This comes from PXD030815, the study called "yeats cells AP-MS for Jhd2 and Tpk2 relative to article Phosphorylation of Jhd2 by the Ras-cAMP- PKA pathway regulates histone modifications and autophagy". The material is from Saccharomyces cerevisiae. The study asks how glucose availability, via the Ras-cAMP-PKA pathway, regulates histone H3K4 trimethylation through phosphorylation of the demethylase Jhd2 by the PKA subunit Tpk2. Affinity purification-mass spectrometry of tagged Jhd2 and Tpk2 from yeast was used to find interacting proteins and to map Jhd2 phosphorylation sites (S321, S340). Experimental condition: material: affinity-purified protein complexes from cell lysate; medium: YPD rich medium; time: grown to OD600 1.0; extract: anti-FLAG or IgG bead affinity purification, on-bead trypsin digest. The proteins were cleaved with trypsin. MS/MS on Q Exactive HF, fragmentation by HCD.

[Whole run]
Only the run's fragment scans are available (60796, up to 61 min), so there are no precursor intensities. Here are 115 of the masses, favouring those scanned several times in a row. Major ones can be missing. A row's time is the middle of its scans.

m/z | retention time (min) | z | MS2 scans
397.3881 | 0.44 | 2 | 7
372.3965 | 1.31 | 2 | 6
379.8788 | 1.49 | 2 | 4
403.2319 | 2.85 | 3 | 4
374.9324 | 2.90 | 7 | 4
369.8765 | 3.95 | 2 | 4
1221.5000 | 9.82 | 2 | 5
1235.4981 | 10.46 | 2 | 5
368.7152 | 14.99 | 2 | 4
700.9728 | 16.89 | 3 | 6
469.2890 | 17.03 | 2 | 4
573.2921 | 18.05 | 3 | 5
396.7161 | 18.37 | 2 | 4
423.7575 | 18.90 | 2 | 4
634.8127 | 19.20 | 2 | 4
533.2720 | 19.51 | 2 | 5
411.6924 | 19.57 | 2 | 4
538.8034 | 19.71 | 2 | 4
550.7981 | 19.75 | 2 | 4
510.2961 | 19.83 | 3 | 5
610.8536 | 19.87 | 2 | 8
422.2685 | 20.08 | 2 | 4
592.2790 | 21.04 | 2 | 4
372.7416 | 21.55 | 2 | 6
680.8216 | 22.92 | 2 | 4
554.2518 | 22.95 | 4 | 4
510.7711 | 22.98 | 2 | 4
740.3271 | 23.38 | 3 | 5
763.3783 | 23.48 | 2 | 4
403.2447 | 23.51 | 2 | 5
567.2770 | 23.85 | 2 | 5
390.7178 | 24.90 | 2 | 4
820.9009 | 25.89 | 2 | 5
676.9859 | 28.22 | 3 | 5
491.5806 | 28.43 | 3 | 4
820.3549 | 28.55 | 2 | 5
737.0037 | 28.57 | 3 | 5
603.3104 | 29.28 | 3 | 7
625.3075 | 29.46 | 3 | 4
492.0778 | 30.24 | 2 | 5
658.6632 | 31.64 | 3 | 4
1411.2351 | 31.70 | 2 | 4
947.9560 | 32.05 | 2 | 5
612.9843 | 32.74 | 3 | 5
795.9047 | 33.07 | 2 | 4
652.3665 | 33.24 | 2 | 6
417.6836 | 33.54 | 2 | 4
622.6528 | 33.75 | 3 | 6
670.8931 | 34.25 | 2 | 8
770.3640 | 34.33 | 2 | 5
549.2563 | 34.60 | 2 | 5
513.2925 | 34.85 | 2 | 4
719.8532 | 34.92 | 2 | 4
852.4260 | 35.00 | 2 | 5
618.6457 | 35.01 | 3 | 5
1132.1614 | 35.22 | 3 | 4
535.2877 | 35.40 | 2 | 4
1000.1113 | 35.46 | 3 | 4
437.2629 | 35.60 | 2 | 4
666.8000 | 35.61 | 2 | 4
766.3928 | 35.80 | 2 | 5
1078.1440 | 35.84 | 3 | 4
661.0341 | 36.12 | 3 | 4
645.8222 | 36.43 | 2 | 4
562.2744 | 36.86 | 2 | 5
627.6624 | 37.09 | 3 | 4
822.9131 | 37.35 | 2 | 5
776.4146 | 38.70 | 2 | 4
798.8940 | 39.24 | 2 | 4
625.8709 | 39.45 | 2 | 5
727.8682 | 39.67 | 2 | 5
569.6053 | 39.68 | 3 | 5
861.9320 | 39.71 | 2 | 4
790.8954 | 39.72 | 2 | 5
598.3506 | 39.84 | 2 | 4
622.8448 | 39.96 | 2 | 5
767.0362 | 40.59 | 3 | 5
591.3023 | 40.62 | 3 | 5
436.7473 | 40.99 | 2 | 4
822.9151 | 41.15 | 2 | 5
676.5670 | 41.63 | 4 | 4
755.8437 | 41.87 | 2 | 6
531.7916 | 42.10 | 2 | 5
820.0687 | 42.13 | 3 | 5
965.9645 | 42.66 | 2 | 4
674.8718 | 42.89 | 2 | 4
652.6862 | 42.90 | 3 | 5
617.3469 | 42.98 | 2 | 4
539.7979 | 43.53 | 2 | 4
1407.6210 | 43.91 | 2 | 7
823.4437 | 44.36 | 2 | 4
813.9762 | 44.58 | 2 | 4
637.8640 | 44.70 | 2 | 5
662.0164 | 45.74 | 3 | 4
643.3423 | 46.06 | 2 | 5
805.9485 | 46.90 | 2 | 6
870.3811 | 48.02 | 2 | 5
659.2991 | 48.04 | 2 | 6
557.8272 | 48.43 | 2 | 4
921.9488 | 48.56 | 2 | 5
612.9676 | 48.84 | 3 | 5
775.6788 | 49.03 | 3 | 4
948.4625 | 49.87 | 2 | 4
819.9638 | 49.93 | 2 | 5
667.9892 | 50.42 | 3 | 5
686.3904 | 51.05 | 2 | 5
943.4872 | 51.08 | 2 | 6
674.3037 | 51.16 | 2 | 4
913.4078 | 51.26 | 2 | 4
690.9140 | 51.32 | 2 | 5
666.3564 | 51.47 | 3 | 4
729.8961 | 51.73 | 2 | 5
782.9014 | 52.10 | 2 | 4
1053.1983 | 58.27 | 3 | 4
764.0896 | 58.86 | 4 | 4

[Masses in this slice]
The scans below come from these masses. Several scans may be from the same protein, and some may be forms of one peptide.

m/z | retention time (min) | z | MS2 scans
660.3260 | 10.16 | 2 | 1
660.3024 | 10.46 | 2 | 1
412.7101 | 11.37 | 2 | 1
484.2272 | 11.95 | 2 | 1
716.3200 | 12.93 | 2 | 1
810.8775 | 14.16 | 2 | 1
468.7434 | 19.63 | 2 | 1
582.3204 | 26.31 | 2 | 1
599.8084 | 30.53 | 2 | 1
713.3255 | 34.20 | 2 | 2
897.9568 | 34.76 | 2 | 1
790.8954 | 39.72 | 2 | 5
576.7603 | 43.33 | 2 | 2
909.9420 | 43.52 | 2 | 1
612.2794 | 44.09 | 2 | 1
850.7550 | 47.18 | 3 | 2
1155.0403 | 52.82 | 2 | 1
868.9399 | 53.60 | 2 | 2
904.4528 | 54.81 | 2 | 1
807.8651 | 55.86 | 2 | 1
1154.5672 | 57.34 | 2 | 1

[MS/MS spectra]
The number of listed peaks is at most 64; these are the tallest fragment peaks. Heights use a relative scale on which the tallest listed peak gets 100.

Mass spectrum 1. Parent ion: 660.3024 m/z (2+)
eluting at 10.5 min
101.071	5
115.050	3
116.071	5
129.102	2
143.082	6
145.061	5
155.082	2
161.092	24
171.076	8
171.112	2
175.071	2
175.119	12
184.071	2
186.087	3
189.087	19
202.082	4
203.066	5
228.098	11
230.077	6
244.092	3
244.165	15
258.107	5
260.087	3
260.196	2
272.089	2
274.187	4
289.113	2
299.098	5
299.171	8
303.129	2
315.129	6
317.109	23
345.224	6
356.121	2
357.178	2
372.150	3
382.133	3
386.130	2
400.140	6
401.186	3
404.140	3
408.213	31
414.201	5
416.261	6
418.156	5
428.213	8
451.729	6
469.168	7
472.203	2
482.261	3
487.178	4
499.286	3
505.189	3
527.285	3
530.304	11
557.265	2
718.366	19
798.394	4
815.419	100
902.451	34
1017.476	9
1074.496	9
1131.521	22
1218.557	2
Putative peptide: TSGGDSPGMNAAVR
Certainty: near certain
From: ATP-dependent 6-phosphofructokinase subunit alpha (PFK1, P16861)
Fragment assignments:
115.050: int. GG
143.082: int. AA
145.061: int. SG
155.082: int. PG
161.092: a2
171.076: b2-H2O
171.112: int. AV
175.071: int. DS-CO
175.119: y1
184.071: int. SGG-H2O
186.087: int. NA
189.087: b2
202.082: int. SGG
203.066: int. DS
228.098: b3-H2O
230.077: int. GGD
260.087: int. GDS
274.187: y2
303.129: b4
317.109: int. SGGD
345.224: y3
408.213: y8 2+
416.261: y4
418.156: b5
451.729: y9 2+
487.178: b6-H2O
505.189: b6
530.304: y5
718.366: y7
798.394: y8-NH3
815.419: y8
902.451: y9
1017.476: y10
1074.496: y11
1131.521: y12
1218.557: y13

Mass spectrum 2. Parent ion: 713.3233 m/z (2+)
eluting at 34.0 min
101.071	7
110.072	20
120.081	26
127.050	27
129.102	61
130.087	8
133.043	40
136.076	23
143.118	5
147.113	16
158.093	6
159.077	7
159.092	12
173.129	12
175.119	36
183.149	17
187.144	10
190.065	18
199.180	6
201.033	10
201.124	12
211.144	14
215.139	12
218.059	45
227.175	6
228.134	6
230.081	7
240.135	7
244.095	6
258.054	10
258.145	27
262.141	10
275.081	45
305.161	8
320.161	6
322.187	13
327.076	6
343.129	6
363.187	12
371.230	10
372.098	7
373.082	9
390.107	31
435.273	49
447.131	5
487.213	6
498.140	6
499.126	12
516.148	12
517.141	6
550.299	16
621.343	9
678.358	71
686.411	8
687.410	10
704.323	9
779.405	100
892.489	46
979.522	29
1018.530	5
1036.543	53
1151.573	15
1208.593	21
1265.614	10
Putative peptide: C(+57.02)GGDGSLTGADLFR
Certainty: near certain
From: ATP-dependent 6-phosphofructokinase subunit alpha (PFK1, P16861) (or a close relative)
Fragment assignments:
120.081: imm. F
133.043: a1
158.093: y1-NH3
159.077: int. TG
173.129: int. SL-CO
175.119: y1
187.144: int. LT-CO
190.065: a2
201.124: int. SL
215.139: int. LT
218.059: b2
240.135: int. GSL-H2O
244.095: int. GAD
258.145: int. GSL
275.081: b3
305.161: y2-NH3
322.187: y2
372.098: b4-H2O
390.107: b4
435.273: y3
447.131: b5
516.148: b6-H2O
550.299: y4
678.358: y6
704.323: precursor-H2O 2+
779.405: y7
892.489: y8
979.522: y9
1018.530: y10-H2O
1036.543: y10
1151.573: y11
1208.593: y12
1265.614: y13

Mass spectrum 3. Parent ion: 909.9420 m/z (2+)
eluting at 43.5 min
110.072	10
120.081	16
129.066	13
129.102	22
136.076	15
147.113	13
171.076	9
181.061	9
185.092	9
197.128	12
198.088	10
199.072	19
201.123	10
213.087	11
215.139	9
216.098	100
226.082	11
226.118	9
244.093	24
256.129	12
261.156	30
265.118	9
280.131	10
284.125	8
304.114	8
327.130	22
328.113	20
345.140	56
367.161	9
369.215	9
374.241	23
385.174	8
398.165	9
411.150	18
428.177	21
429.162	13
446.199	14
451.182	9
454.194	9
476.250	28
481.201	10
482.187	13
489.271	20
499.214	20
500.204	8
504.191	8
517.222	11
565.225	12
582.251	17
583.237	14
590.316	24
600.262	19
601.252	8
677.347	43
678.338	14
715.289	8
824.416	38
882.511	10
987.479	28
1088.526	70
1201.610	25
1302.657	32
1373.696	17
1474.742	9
Putative peptide: TNETATITYFSTDLNK
Certainty: near certain
From: ATP-dependent 6-phosphofructokinase subunit alpha (PFK1, P16861)
Fragment assignments:
120.081: imm. F
129.102: y1-H2O
136.076: imm. Y
147.113: y1
197.128: int. TI-H2O
198.088: b2-H2O
199.072: b2-NH3
215.139: int. TI
216.098: b2
226.082: int. NE-H2O
244.093: int. NE
261.156: y2
265.118: int. TY
304.114: int. STD
327.130: b3-H2O
328.113: b3-NH3
345.140: b3
374.241: y3
428.177: b4-H2O
429.162: b4-NH3
451.182: int. FSTD
489.271: y4
499.214: b5-H2O
500.204: b5-NH3
517.222: b5
590.316: y5
600.262: b6-H2O
601.252: b6-NH3
677.347: y6
824.416: y7
987.479: y8
1088.526: y9
1201.610: y10
1302.657: y11
1373.696: y12
1474.742: y13

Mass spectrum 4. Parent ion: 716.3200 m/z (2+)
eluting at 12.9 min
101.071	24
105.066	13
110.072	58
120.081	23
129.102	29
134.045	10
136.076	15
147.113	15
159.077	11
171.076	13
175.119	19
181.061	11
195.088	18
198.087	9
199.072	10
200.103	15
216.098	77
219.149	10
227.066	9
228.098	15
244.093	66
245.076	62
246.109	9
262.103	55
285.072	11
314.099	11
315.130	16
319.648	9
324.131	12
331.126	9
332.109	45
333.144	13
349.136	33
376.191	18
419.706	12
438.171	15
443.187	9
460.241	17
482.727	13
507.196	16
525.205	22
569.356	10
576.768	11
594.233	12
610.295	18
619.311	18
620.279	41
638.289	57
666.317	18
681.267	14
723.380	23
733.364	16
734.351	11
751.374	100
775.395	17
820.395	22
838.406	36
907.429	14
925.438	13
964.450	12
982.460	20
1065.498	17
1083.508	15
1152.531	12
Putative peptide: HGENSLLSSGTSQD
Certainty: near certain
From: ATP-dependent 6-phosphofructokinase subunit alpha (PFK1, P16861)
Fragment assignments:
101.071: imm. Q
110.072: imm. H
134.045: y1
159.077: int. GT
195.088: b2
198.087: int. SQ-H2O
216.098: int. SQ
228.098: int. SGT-H2O
244.093: y2-H2O
245.076: y2-NH3
246.109: int. SGT
262.103: y2
324.131: b3
331.126: y3-H2O
332.109: y3-NH3
349.136: y3
376.191: b7 2+
419.706: b8 2+
438.171: b4
482.727: b10-H2O 2+
525.205: b5
576.768: b12-H2O 2+
594.233: y6
610.295: a6
620.279: b6-H2O
638.289: b6
681.267: y7
723.380: a7
733.364: b7-H2O
734.351: b7-NH3
751.374: b7
820.395: b8-H2O
838.406: b8
907.429: y9
925.438: b9
964.450: b10-H2O
982.460: b10
1065.498: b11-H2O
1083.508: b11
1152.531: b12-H2O

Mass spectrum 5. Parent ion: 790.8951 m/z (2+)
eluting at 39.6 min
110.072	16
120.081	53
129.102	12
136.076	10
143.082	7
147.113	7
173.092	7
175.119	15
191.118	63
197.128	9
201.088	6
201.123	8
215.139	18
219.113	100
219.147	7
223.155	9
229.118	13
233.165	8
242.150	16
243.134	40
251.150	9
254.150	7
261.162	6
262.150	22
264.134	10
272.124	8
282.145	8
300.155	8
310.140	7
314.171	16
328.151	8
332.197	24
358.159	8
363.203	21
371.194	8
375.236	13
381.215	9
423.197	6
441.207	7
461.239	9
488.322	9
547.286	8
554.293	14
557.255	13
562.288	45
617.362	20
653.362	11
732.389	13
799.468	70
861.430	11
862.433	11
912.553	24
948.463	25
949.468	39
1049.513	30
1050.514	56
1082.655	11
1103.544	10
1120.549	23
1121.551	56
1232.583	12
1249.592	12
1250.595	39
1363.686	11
Putative peptide: AFLEATSEDEIISR
Certainty: near certain
From: ATP-dependent 6-phosphofructokinase subunit alpha (PFK1, P16861)
Fragment assignments:
120.081: imm. F
175.119: y1
191.118: a2
219.113: b2
262.150: y2
314.171: int. LEA
332.197: b3
358.159: int. DEI
375.236: y3
461.239: b4
488.322: y4
617.362: y5
732.389: y6
861.430: y7
862.433: y7 iso1
948.463: y8
1049.513: y9
1120.549: y10
1249.592: y11

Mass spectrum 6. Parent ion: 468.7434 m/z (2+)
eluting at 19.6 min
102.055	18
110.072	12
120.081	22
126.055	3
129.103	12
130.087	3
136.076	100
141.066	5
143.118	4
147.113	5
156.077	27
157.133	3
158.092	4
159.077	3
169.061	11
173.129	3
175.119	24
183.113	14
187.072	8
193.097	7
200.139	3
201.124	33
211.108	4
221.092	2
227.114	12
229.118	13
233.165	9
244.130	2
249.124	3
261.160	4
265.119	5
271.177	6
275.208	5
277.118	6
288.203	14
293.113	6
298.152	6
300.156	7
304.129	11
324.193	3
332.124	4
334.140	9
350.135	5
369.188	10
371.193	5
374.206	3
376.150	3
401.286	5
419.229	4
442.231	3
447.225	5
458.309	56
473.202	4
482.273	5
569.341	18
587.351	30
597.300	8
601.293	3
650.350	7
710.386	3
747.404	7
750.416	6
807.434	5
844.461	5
Putative peptide: EGYEGLLR
Certainty: near certain
From: ATP-dependent 6-phosphofructokinase subunit alpha (PFK1, P16861)
Fragment assignments:
102.055: a1
136.076: imm. Y
158.092: y1-NH3
159.077: a2
169.061: b2-H2O
175.119: y1
187.072: b2
193.097: int. GY-CO
221.092: int. GY
265.119: int. YE-CO
271.177: y2-NH3
288.203: y2
293.113: int. YE
300.156: int. EGL
332.124: b3-H2O
350.135: b3
401.286: y3
458.309: y4
569.341: y5-H2O
587.351: y5
750.416: y6
807.434: y7

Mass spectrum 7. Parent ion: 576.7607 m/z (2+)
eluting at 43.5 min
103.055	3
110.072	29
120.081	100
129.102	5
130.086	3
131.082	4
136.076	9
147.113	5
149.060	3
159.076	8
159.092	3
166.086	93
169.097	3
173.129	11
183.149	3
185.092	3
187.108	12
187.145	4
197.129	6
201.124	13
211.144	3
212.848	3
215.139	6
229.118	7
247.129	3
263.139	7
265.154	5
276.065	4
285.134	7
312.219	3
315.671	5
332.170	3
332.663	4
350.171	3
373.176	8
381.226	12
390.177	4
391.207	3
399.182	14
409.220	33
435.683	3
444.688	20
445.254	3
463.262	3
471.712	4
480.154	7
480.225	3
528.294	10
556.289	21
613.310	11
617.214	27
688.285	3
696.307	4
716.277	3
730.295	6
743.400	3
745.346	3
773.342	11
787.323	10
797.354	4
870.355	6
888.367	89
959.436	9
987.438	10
Putative peptide: TGIHFGC(+57.02)DVF
Certainty: near certain
From: ATP-dependent 6-phosphofructokinase subunit alpha (PFK1, P16861)
Fragment assignments:
110.072: imm. H
120.081: imm. F
131.082: a2
159.076: b2
166.086: y1
265.154: y2
276.065: int. C(+57.02)D
285.134: int. HF
381.226: a4
391.207: b4-H2O
409.220: b4
435.683: b8-H2O 2+
444.688: b8 2+
480.154: int. FGC(+57.02)D
528.294: a5
556.289: b5
613.310: b6
745.346: a7
773.342: b7
870.355: b8-H2O
888.367: b8
959.436: a9
987.438: b9

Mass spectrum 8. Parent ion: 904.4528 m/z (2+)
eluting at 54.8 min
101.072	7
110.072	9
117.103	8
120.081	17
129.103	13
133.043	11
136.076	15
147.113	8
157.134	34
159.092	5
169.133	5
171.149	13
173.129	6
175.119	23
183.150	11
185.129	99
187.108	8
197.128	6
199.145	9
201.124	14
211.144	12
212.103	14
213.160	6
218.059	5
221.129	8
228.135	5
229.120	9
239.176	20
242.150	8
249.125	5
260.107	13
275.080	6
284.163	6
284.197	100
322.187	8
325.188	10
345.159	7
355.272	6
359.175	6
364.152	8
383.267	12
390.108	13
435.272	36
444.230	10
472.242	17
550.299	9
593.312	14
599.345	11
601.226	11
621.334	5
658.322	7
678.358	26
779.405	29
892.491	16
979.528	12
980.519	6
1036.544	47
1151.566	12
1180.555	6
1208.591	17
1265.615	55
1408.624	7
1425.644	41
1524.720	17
Relative to scan 2, this peptide measures about 382.26 Da heavier. Recurring here: scan 2's y6, y7, y8, y9, y10, y11, y12 and y13.
Putative peptide: ALVVC(+57.02)GGDGSLTGADLFR
Certainty: near certain
From: ATP-dependent 6-phosphofructokinase subunit alpha (PFK1, P16861)
Fragment assignments:
120.081: imm. F
133.043: imm. C(cam)
157.134: a2
171.149: int. VV-CO
173.129: int. SL-CO
175.119: y1
185.129: b2
199.145: int. VV
201.124: int. SL
213.160: int. LV
218.059: int. C(+57.02)G
229.120: int. DL
260.107: int. VC(+57.02)
275.080: int. C(+57.02)GG
284.197: b3
322.187: y2
355.272: a4
359.175: int. VVC(+57.02)
383.267: b4
390.108: int. C(+57.02)GGD
435.272: y3
550.299: y4
621.334: y5
678.358: y6
779.405: y7
892.491: y8
979.528: y9
1036.544: y10
1151.566: y11
1208.591: y12
1265.615: y13
1408.624: y14-NH3
1425.644: y14
1524.720: y15

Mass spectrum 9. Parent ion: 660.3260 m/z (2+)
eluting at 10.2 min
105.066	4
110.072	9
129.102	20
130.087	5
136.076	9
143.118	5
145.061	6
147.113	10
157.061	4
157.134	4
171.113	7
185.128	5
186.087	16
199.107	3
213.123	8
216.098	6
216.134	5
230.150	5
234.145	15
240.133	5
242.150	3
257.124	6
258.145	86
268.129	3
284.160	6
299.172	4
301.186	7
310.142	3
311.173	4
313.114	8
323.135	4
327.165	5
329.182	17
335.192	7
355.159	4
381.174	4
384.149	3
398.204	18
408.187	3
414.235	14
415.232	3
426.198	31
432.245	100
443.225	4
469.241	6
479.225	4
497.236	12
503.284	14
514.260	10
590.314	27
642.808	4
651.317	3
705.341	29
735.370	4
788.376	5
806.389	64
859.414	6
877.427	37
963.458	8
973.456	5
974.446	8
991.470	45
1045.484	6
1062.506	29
Putative peptide: SGLANATDSAPTSK
Certainty: near certain
From: ATP-dependent 6-phosphofructokinase subunit alpha (PFK1, P16861)
Fragment assignments:
129.102: y1-H2O
130.087: y1-NH3
143.118: int. GL-CO
145.061: b2
147.113: y1
157.134: int. LA-CO
171.113: int. GL
185.128: int. LA
186.087: int. AN
199.107: int. PT
216.134: y2-H2O
230.150: a3
234.145: y2
240.133: b3-H2O
242.150: int. GLA
257.124: int. ANA
258.145: b3
299.172: int. LAN
301.186: a4
311.173: b4-H2O
329.182: b4
335.192: y3
414.235: y4-H2O
415.232: a5
426.198: b5-NH3
432.245: y4
443.225: b5
497.236: b6-NH3
503.284: y5
514.260: b6
590.314: y6
651.317: precursor-H2O 2+
705.341: y7
788.376: y8-H2O
806.389: y8
859.414: y9-H2O
877.427: y9
973.456: y10-H2O
974.446: y10-NH3
991.470: y10
1045.484: y11-NH3
1062.506: y11

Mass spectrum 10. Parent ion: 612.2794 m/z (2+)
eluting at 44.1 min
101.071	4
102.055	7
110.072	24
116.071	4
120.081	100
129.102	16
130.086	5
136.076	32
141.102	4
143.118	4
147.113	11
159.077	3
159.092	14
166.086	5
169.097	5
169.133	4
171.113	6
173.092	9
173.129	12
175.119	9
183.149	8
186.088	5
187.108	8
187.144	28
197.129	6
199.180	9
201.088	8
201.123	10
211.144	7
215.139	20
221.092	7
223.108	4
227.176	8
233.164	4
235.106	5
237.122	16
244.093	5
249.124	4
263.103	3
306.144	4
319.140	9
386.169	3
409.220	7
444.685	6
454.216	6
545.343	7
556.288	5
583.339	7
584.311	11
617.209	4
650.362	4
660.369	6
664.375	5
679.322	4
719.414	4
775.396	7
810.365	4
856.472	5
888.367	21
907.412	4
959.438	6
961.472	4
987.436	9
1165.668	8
Against scan 7, this peptide measures about 71.04 Da heavier. Shared peaks include scan 7's b2, b4, b5, b8, b8 2+ and b9. Shifted by that mass: scan 7's y1 to 237.122 (y2 here).
Putative peptide: TGIHFGC(+57.02)DVFA
Certainty: likely
From: ATP-dependent 6-phosphofructokinase subunit alpha (PFK1, P16861), if the peptide is right
Fragment assignments:
110.072: imm. H
120.081: imm. F
159.077: b2
237.122: y2
409.220: b4
444.685: b8 2+
556.288: b5
888.367: b8
959.438: a9
987.436: b9

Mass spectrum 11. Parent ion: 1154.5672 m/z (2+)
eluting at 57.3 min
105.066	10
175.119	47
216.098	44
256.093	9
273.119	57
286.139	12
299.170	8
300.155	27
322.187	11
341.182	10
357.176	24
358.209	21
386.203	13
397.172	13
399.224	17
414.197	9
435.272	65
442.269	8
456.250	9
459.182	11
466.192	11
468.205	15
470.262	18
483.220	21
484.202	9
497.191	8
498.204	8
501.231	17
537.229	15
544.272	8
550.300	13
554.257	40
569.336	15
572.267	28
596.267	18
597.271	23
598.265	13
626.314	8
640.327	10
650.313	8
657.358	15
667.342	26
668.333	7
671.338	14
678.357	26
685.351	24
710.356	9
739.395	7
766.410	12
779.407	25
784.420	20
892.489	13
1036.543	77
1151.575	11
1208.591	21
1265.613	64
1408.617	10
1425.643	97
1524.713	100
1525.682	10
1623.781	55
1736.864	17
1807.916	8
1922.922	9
Compared with scan 8, the neutral mass is about 500.23 Da heavier. The peaks in common include scan 8's y7, y8, y10, y11, y12, y13, y14 and y15. Moved by the same mass: scan 8's b2 to 685.351 (b7 here), b3 to 784.420 (b8 here).
Putative peptide: SQGIDALVVC(+57.02)GGDGSLTGADLFR
Certainty: near certain
From: ATP-dependent 6-phosphofructokinase subunit alpha (PFK1, P16861)
Fragment assignments:
175.119: y1
216.098: b2
256.093: b3-NH3
273.119: b3
286.139: int. GID
299.170: int. QGI
300.155: int. IDA
322.187: y2
357.176: int. GIDA
358.209: a4
386.203: b4
399.224: int. DALV
414.197: int. QGID
435.272: y3
483.220: b5-H2O
484.202: b5-NH3
501.231: b5
544.272: a6
550.300: y4
554.257: b6-H2O
572.267: b6
657.358: a7
667.342: b7-H2O
678.357: y6
685.351: b7
766.410: b8-H2O
779.407: y7
784.420: b8
892.489: y8
1036.543: y10
1151.575: y11
1208.591: y12
1265.613: y13
1408.617: y14-NH3
1425.643: y14
1524.713: y15
1623.781: y16
1736.864: y17
1807.916: y18
1922.922: y19

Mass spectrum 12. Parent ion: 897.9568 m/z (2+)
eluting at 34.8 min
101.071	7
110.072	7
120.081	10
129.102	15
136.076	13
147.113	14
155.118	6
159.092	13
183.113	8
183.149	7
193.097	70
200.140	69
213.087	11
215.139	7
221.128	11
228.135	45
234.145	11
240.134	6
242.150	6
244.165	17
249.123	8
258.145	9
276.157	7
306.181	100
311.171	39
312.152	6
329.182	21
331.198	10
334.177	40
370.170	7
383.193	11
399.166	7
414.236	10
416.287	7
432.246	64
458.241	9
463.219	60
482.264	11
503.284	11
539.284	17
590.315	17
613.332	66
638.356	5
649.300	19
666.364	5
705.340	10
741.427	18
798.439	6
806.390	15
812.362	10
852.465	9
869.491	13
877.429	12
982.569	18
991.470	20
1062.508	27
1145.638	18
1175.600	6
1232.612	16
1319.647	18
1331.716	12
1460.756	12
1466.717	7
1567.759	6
Against scan 9, this peptide measures about 475.26 Da heavier. The peaks in common include scan 9's y4, y5, y6, y7, y8, y9, y10 and y11.
Putative peptide: NITFSGLANATDSAPTSK
Certainty: very likely
From: ATP-dependent 6-phosphofructokinase subunit alpha (PFK1, P16861)
Fragment assignments:
120.081: imm. F
129.102: y1-H2O
147.113: y1
200.140: a2
228.135: b2
234.145: y2
240.134: int. SGL-H2O
242.150: int. GLA
258.145: int. SGL
311.171: b3-H2O
312.152: b3-NH3
329.182: b3
414.236: y4-H2O
432.246: y4
458.241: b4-H2O
503.284: y5
590.315: y6
705.340: y7
806.390: y8
877.429: y9
991.470: y10
1062.508: y11
1175.600: y12
1232.612: y13
1319.647: y14
1466.717: y15
1567.759: y16

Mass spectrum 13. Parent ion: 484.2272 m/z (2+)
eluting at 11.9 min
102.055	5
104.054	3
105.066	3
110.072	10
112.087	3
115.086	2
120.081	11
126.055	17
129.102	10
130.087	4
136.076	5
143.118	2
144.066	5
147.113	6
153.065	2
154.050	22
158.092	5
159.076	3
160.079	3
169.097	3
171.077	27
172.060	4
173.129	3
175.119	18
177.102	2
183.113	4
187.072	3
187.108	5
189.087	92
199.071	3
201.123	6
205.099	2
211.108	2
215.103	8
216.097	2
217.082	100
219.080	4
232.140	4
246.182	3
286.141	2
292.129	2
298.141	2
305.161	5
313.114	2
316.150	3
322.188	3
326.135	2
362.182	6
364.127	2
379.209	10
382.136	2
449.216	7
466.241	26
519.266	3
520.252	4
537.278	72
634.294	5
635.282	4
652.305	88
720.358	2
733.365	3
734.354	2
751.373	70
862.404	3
Putative peptide: SEVDASGFR
Certainty: near certain
From: ATP-dependent 6-phosphofructokinase subunit alpha (PFK1, P16861)
Fragment assignments:
102.055: imm. E
112.087: imm. R-NH3
120.081: imm. F
158.092: y1-NH3
159.076: int. AS
175.119: y1
177.102: int. GF-CO
187.072: int. DA
187.108: int. VD-CO
189.087: a2
199.071: b2-H2O
205.099: int. GF
215.103: int. VD
216.097: int. ASG
217.082: b2
286.141: int. VDA
292.129: int. SGF
298.141: b3-H2O
305.161: y2-NH3
316.150: b3
322.188: y2
362.182: y3-NH3
379.209: y3
449.216: y4-NH3
466.241: y4
519.266: y5-H2O
520.252: y5-NH3
537.278: y5
634.294: y6-H2O
635.282: y6-NH3
652.305: y6
733.365: y7-H2O
734.354: y7-NH3
751.373: y7
862.404: y8-H2O

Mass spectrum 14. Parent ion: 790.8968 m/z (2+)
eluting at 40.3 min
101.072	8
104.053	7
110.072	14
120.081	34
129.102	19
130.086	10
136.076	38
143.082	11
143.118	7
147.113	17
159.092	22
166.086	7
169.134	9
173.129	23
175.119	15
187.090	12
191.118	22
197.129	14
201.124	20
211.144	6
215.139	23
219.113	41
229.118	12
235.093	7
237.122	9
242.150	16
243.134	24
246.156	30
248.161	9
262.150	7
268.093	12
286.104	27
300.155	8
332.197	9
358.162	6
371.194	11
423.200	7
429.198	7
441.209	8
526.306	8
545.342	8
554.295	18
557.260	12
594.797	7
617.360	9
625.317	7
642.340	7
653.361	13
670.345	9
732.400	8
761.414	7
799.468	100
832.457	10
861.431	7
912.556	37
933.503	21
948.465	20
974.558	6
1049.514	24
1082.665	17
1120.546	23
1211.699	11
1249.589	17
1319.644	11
Same precursor as scan 5. The peaks in common include that scan's y2, y5, y6, y7, y8, y9, y10 and y11.
Putative peptide: AFLEATSEDEIISR
Certainty: near certain
From: ATP-dependent 6-phosphofructokinase subunit alpha (PFK1, P16861)
Fragment assignments:
120.081: imm. F
175.119: y1
191.118: a2
219.113: b2
262.150: y2
332.197: b3
358.162: int. DEI
617.360: y5
732.400: y6
861.431: y7
948.465: y8
1049.514: y9
1120.546: y10
1249.589: y11
1319.644: b12

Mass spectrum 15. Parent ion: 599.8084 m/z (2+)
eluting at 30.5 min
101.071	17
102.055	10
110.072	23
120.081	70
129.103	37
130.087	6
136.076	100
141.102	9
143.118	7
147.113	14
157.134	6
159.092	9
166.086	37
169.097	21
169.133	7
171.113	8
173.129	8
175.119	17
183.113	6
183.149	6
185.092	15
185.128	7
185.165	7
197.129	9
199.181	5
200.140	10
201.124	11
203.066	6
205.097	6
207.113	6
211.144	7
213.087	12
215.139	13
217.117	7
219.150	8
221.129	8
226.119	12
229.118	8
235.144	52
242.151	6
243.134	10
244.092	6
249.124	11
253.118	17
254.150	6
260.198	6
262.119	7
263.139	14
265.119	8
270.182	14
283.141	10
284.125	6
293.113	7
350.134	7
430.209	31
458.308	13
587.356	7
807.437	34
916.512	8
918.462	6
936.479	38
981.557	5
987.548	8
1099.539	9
Compared with scan 6, this peptide measures about 262.13 Da heavier. Recurring here: that scan's y1, y4, y5 and y7.
Putative peptide: VYEGYEGLLR
Certainty: near certain
From: ATP-dependent 6-phosphofructokinase subunit alpha (PFK1, P16861)
Fragment assignments:
102.055: imm. E
136.076: imm. Y
175.119: y1
235.144: a2
263.139: b2
350.134: int. YEG
458.308: y4
587.356: y5
807.437: y7
918.462: y8-H2O
936.479: y8
1099.539: y9

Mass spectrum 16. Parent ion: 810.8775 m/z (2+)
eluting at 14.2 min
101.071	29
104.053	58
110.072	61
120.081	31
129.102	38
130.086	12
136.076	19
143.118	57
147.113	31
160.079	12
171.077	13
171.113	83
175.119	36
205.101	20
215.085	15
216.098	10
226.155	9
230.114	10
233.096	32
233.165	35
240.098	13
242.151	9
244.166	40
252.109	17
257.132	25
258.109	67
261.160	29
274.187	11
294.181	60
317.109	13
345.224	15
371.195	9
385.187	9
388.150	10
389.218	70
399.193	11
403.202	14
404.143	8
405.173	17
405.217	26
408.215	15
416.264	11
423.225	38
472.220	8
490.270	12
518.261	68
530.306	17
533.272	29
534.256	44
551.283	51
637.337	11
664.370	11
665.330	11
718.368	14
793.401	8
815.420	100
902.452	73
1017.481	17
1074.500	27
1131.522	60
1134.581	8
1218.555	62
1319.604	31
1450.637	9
Compared with scan 1, the neutral mass is about 301.15 Da heavier. Shared peaks include that scan's y7, y8, y8 2+, y9, y10, y11, y12 and y13.
Putative peptide: AVMTSGGDSPGMNAAVR
Certainty: near certain
From: ATP-dependent 6-phosphofructokinase subunit alpha (PFK1, P16861)
Fragment assignments:
104.053: imm. M
143.118: a2
171.113: b2
175.119: y1
242.151: int. AAV
274.187: y2
317.109: int. SGGD
345.224: y3
385.187: b4-H2O
403.202: b4
408.215: y8 2+
416.264: y4
472.220: b5-H2O
530.306: y5
718.368: y7
815.420: y8
902.452: y9
1017.481: y10
1074.500: y11
1131.522: y12
1218.555: y13
1319.604: y14
1450.637: y15

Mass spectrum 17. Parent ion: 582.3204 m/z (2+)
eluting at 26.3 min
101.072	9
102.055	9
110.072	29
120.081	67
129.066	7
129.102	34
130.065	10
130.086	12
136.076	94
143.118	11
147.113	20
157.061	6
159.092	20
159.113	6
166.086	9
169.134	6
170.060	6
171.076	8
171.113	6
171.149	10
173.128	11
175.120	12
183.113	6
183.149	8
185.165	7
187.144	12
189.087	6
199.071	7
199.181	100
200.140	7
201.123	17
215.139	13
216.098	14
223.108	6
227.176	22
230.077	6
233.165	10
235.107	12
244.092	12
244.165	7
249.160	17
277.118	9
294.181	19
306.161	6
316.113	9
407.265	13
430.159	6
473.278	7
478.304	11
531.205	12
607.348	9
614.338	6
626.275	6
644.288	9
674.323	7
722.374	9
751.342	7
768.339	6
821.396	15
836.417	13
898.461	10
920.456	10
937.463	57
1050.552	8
Putative peptide: IITNDEALFK
Certainty: near certain
From: ATP-dependent 6-phosphofructokinase subunit alpha (PFK1, P16861)
Fragment assignments:
102.055: imm. E
120.081: imm. F
129.102: y1-H2O
130.086: y1-NH3
147.113: y1
199.181: a2
227.176: b2
294.181: y2
316.113: int. DEA
407.265: y3
430.159: int. NDEA
478.304: y4
607.348: y5
722.374: y6
836.417: y7
937.463: y8
1050.552: y9

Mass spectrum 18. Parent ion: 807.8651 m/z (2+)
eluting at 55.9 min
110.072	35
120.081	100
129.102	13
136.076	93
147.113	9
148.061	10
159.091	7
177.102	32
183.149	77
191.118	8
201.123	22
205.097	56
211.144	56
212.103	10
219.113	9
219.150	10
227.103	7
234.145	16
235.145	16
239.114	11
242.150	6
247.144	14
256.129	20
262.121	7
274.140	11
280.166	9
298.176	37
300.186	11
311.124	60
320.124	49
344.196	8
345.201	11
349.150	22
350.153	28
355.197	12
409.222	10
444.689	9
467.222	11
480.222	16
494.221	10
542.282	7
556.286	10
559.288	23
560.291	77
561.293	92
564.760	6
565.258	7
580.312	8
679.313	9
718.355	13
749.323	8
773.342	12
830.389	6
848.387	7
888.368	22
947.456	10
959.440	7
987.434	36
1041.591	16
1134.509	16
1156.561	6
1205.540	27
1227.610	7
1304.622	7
Against scan 7, this peptide measures about 462.21 Da heavier. The peaks in common include scan 7's b4, b5, b7, b8, b8 2+ and b9.
Putative peptide: TGIHFGC(+57.02)DVFAVYE
Certainty: near certain
From: ATP-dependent 6-phosphofructokinase subunit alpha (PFK1, P16861)
Fragment assignments:
110.072: imm. H
120.081: imm. F
136.076: imm. Y
148.061: y1
311.124: y2
409.222: b4
444.689: b8 2+
494.221: b9 2+
556.286: b5
773.342: b7
888.368: b8
959.440: a9
987.434: b9
1134.509: b10
1205.540: b11
1304.622: b12

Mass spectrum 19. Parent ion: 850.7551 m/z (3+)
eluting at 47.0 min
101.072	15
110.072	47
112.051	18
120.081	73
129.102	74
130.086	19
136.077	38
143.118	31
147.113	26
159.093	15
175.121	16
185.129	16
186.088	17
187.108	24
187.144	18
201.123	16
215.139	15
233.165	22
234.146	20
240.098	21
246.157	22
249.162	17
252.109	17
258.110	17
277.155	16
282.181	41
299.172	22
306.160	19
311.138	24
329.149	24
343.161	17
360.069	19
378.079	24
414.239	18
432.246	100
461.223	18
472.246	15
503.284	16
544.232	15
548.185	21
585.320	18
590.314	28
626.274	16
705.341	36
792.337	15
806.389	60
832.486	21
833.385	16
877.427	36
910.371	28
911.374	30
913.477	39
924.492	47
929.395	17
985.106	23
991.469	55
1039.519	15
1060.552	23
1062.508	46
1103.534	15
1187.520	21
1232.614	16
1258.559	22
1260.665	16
Compared with scan 12, this peptide measures about 755.34 Da heavier. Shared peaks include that scan's y5, y6, y7, y8, y9, y10, y11 and y13.
Putative peptide: LKDPMGNNITFSGLANATDSAPTSK
Certainty: very likely
From: ATP-dependent 6-phosphofructokinase subunit alpha (PFK1, P16861)
Fragment assignments:
120.081: imm. F
129.102: y1-H2O
130.086: y1-NH3
147.113: y1
159.093: y3-H2O 2+
234.146: y2
299.172: int. LAN
414.239: y4-H2O
432.246: y4
503.284: y5
590.314: y6
705.341: y7
806.389: y8
877.427: y9
991.469: y10
1062.508: y11
1232.614: y13

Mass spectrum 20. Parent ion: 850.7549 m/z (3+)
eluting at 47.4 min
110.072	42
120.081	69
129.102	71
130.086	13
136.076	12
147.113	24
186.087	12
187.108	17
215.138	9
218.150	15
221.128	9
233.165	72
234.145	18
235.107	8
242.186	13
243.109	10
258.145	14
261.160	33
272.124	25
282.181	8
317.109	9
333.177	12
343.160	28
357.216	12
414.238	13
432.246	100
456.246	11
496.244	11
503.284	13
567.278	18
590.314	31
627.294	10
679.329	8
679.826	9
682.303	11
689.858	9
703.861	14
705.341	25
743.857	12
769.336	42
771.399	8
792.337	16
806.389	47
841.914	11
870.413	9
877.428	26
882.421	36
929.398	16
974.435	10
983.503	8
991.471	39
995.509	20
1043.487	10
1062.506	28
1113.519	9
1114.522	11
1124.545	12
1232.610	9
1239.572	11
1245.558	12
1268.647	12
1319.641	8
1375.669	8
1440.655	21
The same precursor as scan 19 and at about the same time. Recurring here: scan 19's y5, y6, y7, y8, y9, y10, y11 and y13.
Putative peptide: LKDPMGNNITFSGLANATDSAPTSK
Certainty: near certain
From: ATP-dependent 6-phosphofructokinase subunit alpha (PFK1, P16861)
Fragment assignments:
120.081: imm. F
129.102: y1-H2O
130.086: y1-NH3
147.113: y1
186.087: int. AN
215.138: int. IT
234.145: y2
235.107: int. FS
242.186: b2
258.145: int. SGL
357.216: b3
414.238: y4-H2O
432.246: y4
496.244: y10 2+
503.284: y5
590.314: y6
627.294: int. PMGNNI
679.329: b13-H2O 2+
679.826: b13-NH3 2+
705.341: y7
771.399: b15-H2O 2+
806.389: y8
870.413: b8
877.428: y9
974.435: y10-NH3
983.503: b9
991.471: y10
1062.506: y11
1232.610: y13
1319.641: y14
1375.669: b13

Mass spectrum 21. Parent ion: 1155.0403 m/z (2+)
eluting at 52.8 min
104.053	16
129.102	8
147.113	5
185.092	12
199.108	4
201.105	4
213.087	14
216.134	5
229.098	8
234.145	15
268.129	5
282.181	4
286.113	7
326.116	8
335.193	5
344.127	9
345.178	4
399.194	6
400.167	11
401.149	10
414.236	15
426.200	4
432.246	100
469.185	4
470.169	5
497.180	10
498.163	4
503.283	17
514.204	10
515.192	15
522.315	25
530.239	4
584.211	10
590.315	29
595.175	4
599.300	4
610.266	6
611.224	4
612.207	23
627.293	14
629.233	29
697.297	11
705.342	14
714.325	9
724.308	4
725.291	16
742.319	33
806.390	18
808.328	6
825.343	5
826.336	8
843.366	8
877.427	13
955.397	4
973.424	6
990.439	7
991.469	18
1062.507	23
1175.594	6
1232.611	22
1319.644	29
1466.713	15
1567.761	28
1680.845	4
Compared with scan 20, the neutral mass is about 241.18 Da lighter. Shared peaks include scan 20's y6, y7, y8, y9, y10, y11, y13 and y14. Shifted by that mass: that scan's b8 to 629.233 (b6 here), b9 to 742.319 (b7 here).
Putative peptide: DPMGNNITFSGLANATDSAPTSK
Certainty: near certain
From: ATP-dependent 6-phosphofructokinase subunit alpha (PFK1, P16861)
Fragment assignments:
104.053: imm. M
129.102: y1-H2O
147.113: y1
185.092: a2
199.108: int. PT
213.087: b2
216.134: y2-H2O
234.145: y2
286.113: int. GNN
326.116: b3-H2O
335.193: y3
344.127: b3
400.167: int. PMGN
401.149: b4
414.236: y4-H2O
432.246: y4
497.180: b5-H2O
498.163: b5-NH3
503.283: y5
515.192: b5
590.315: y6
611.224: b6-H2O
612.207: b6-NH3
627.293: int. PMGNNI
629.233: b6
705.342: y7
714.325: a7
724.308: b7-H2O
725.291: b7-NH3
742.319: b7
806.390: y8
826.336: b8-NH3
843.366: b8
877.427: y9
990.439: b9
991.469: y10
1062.507: y11
1175.594: y12
1232.611: y13
1319.644: y14
1466.713: y15
1567.761: y16
1680.845: y17

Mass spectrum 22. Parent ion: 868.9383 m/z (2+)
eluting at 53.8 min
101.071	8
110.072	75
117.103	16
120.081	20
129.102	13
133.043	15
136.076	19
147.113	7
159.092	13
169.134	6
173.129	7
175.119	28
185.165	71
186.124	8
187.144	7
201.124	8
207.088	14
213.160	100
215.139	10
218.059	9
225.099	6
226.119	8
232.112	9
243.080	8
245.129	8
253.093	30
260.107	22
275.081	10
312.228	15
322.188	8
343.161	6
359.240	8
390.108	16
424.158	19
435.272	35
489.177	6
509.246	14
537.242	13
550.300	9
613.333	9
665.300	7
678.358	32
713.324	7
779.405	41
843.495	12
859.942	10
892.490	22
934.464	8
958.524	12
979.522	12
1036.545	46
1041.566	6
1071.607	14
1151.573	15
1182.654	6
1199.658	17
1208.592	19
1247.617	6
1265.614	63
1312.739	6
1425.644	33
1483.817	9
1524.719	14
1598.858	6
Against scan 8, the neutral mass is about 71.03 Da lighter. Shared peaks include scan 8's y8, y9, y10, y11, y12, y13, y14 and y15.
Putative peptide: LVVC(+57.02)GGDGSLTGADLFR
Certainty: near certain
From: ATP-dependent 6-phosphofructokinase subunit alpha (PFK1, P16861)
Fragment assignments:
120.081: imm. F
133.043: imm. C(cam)
173.129: int. SL-CO
175.119: y1
185.165: a2
187.144: int. LT-CO
201.124: int. SL
213.160: b2
215.139: int. LT
218.059: int. C(+57.02)G
232.112: int. VC(+57.02)-CO
260.107: int. VC(+57.02)
275.081: int. C(+57.02)GG
312.228: b3
322.188: y2
390.108: int. C(+57.02)GGD
435.272: y3
550.300: y4
678.358: y6
713.324: y14 2+
779.405: y7
892.490: y8
979.522: y9
1036.545: y10
1151.573: y11
1208.592: y12
1265.614: y13
1425.644: y14
1524.719: y15

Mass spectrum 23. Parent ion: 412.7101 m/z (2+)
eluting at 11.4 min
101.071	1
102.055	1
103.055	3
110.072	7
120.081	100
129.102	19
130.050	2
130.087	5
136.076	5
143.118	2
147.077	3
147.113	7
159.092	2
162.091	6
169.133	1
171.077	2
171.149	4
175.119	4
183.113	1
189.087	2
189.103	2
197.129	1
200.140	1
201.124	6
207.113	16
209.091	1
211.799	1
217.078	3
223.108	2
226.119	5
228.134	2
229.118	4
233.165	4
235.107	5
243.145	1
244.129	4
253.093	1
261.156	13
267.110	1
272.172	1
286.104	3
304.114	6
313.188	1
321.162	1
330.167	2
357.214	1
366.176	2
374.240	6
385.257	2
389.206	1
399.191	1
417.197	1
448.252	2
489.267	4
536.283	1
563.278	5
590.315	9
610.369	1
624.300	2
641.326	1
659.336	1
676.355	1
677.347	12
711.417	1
Compared with scan 3, the neutral mass is about 994.46 Da lighter. The peaks in common include scan 3's y1, y2, y3, y4, y5 and y6.
Putative peptide: FSTDLNK
Certainty: near certain
From: ATP-dependent 6-phosphofructokinase subunit alpha (PFK1, P16861)
Fragment assignments:
120.081: imm. F
129.102: y1-H2O
130.087: y1-NH3
147.113: y1
171.077: int. ST-H2O
189.087: int. ST
200.140: int. LN-CO
201.124: int. DL-CO
207.113: a2
228.134: int. LN
229.118: int. DL
235.107: b2
243.145: y2-H2O
244.129: y2-NH3
261.156: y2
286.104: int. STD-H2O
304.114: int. STD
330.167: int. TDL
357.214: y3-NH3
374.240: y3
417.197: int. STDL
489.267: y4
590.315: y5
659.336: y6-H2O
677.347: y6

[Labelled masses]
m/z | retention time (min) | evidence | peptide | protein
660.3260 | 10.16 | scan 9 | SGLANATDSAPTSK | PFK1
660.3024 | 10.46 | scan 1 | TSGGDSPGMNAAVR | PFK1
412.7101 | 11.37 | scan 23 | FSTDLNK | PFK1
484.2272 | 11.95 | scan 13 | SEVDASGFR | PFK1
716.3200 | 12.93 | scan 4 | HGENSLLSSGTSQD | PFK1
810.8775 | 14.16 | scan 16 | AVMTSGGDSPGMNAAVR | PFK1
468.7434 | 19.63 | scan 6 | EGYEGLLR | PFK1
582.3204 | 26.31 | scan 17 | IITNDEALFK | PFK1
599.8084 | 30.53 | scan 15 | VYEGYEGLLR | PFK1
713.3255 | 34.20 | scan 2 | C(+57.02)GGDGSLTGADLFR | PFK1 (or a close relative)
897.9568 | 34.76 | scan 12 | NITFSGLANATDSAPTSK | PFK1
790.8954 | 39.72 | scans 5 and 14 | AFLEATSEDEIISR | PFK1
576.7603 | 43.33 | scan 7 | TGIHFGC(+57.02)DVF | PFK1
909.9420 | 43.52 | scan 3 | TNETATITYFSTDLNK | PFK1
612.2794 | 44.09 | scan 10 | TGIHFGC(+57.02)DVFA (uncertain) | PFK1, if the peptide is right
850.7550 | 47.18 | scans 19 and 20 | LKDPMGNNITFSGLANATDSAPTSK | PFK1
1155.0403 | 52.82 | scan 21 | DPMGNNITFSGLANATDSAPTSK | PFK1
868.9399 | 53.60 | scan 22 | LVVC(+57.02)GGDGSLTGADLFR | PFK1
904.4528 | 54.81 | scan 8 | ALVVC(+57.02)GGDGSLTGADLFR | PFK1
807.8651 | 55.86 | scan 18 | TGIHFGC(+57.02)DVFAVYE | PFK1
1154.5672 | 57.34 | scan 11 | SQGIDALVVC(+57.02)GGDGSLTGADLFR | PFK1

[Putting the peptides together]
- Scans 1, 2, 3, 4, 5, 6, 7, 8, 9, 11, 12, 13, 14, 15, 16, 17, 18, 19, 20, 21, 22 and 23: 20 peptides of ATP-dependent 6-phosphofructokinase subunit alpha (PFK1, P16861). These scans cover residues 15-24, 46-59, 72-80, 113-128, 147-171, 173-186, 209-225, 230-250 and 297-319 of its 987 residues. 1 of the peptides could also come from a close relative. Scan 10 may belong here too.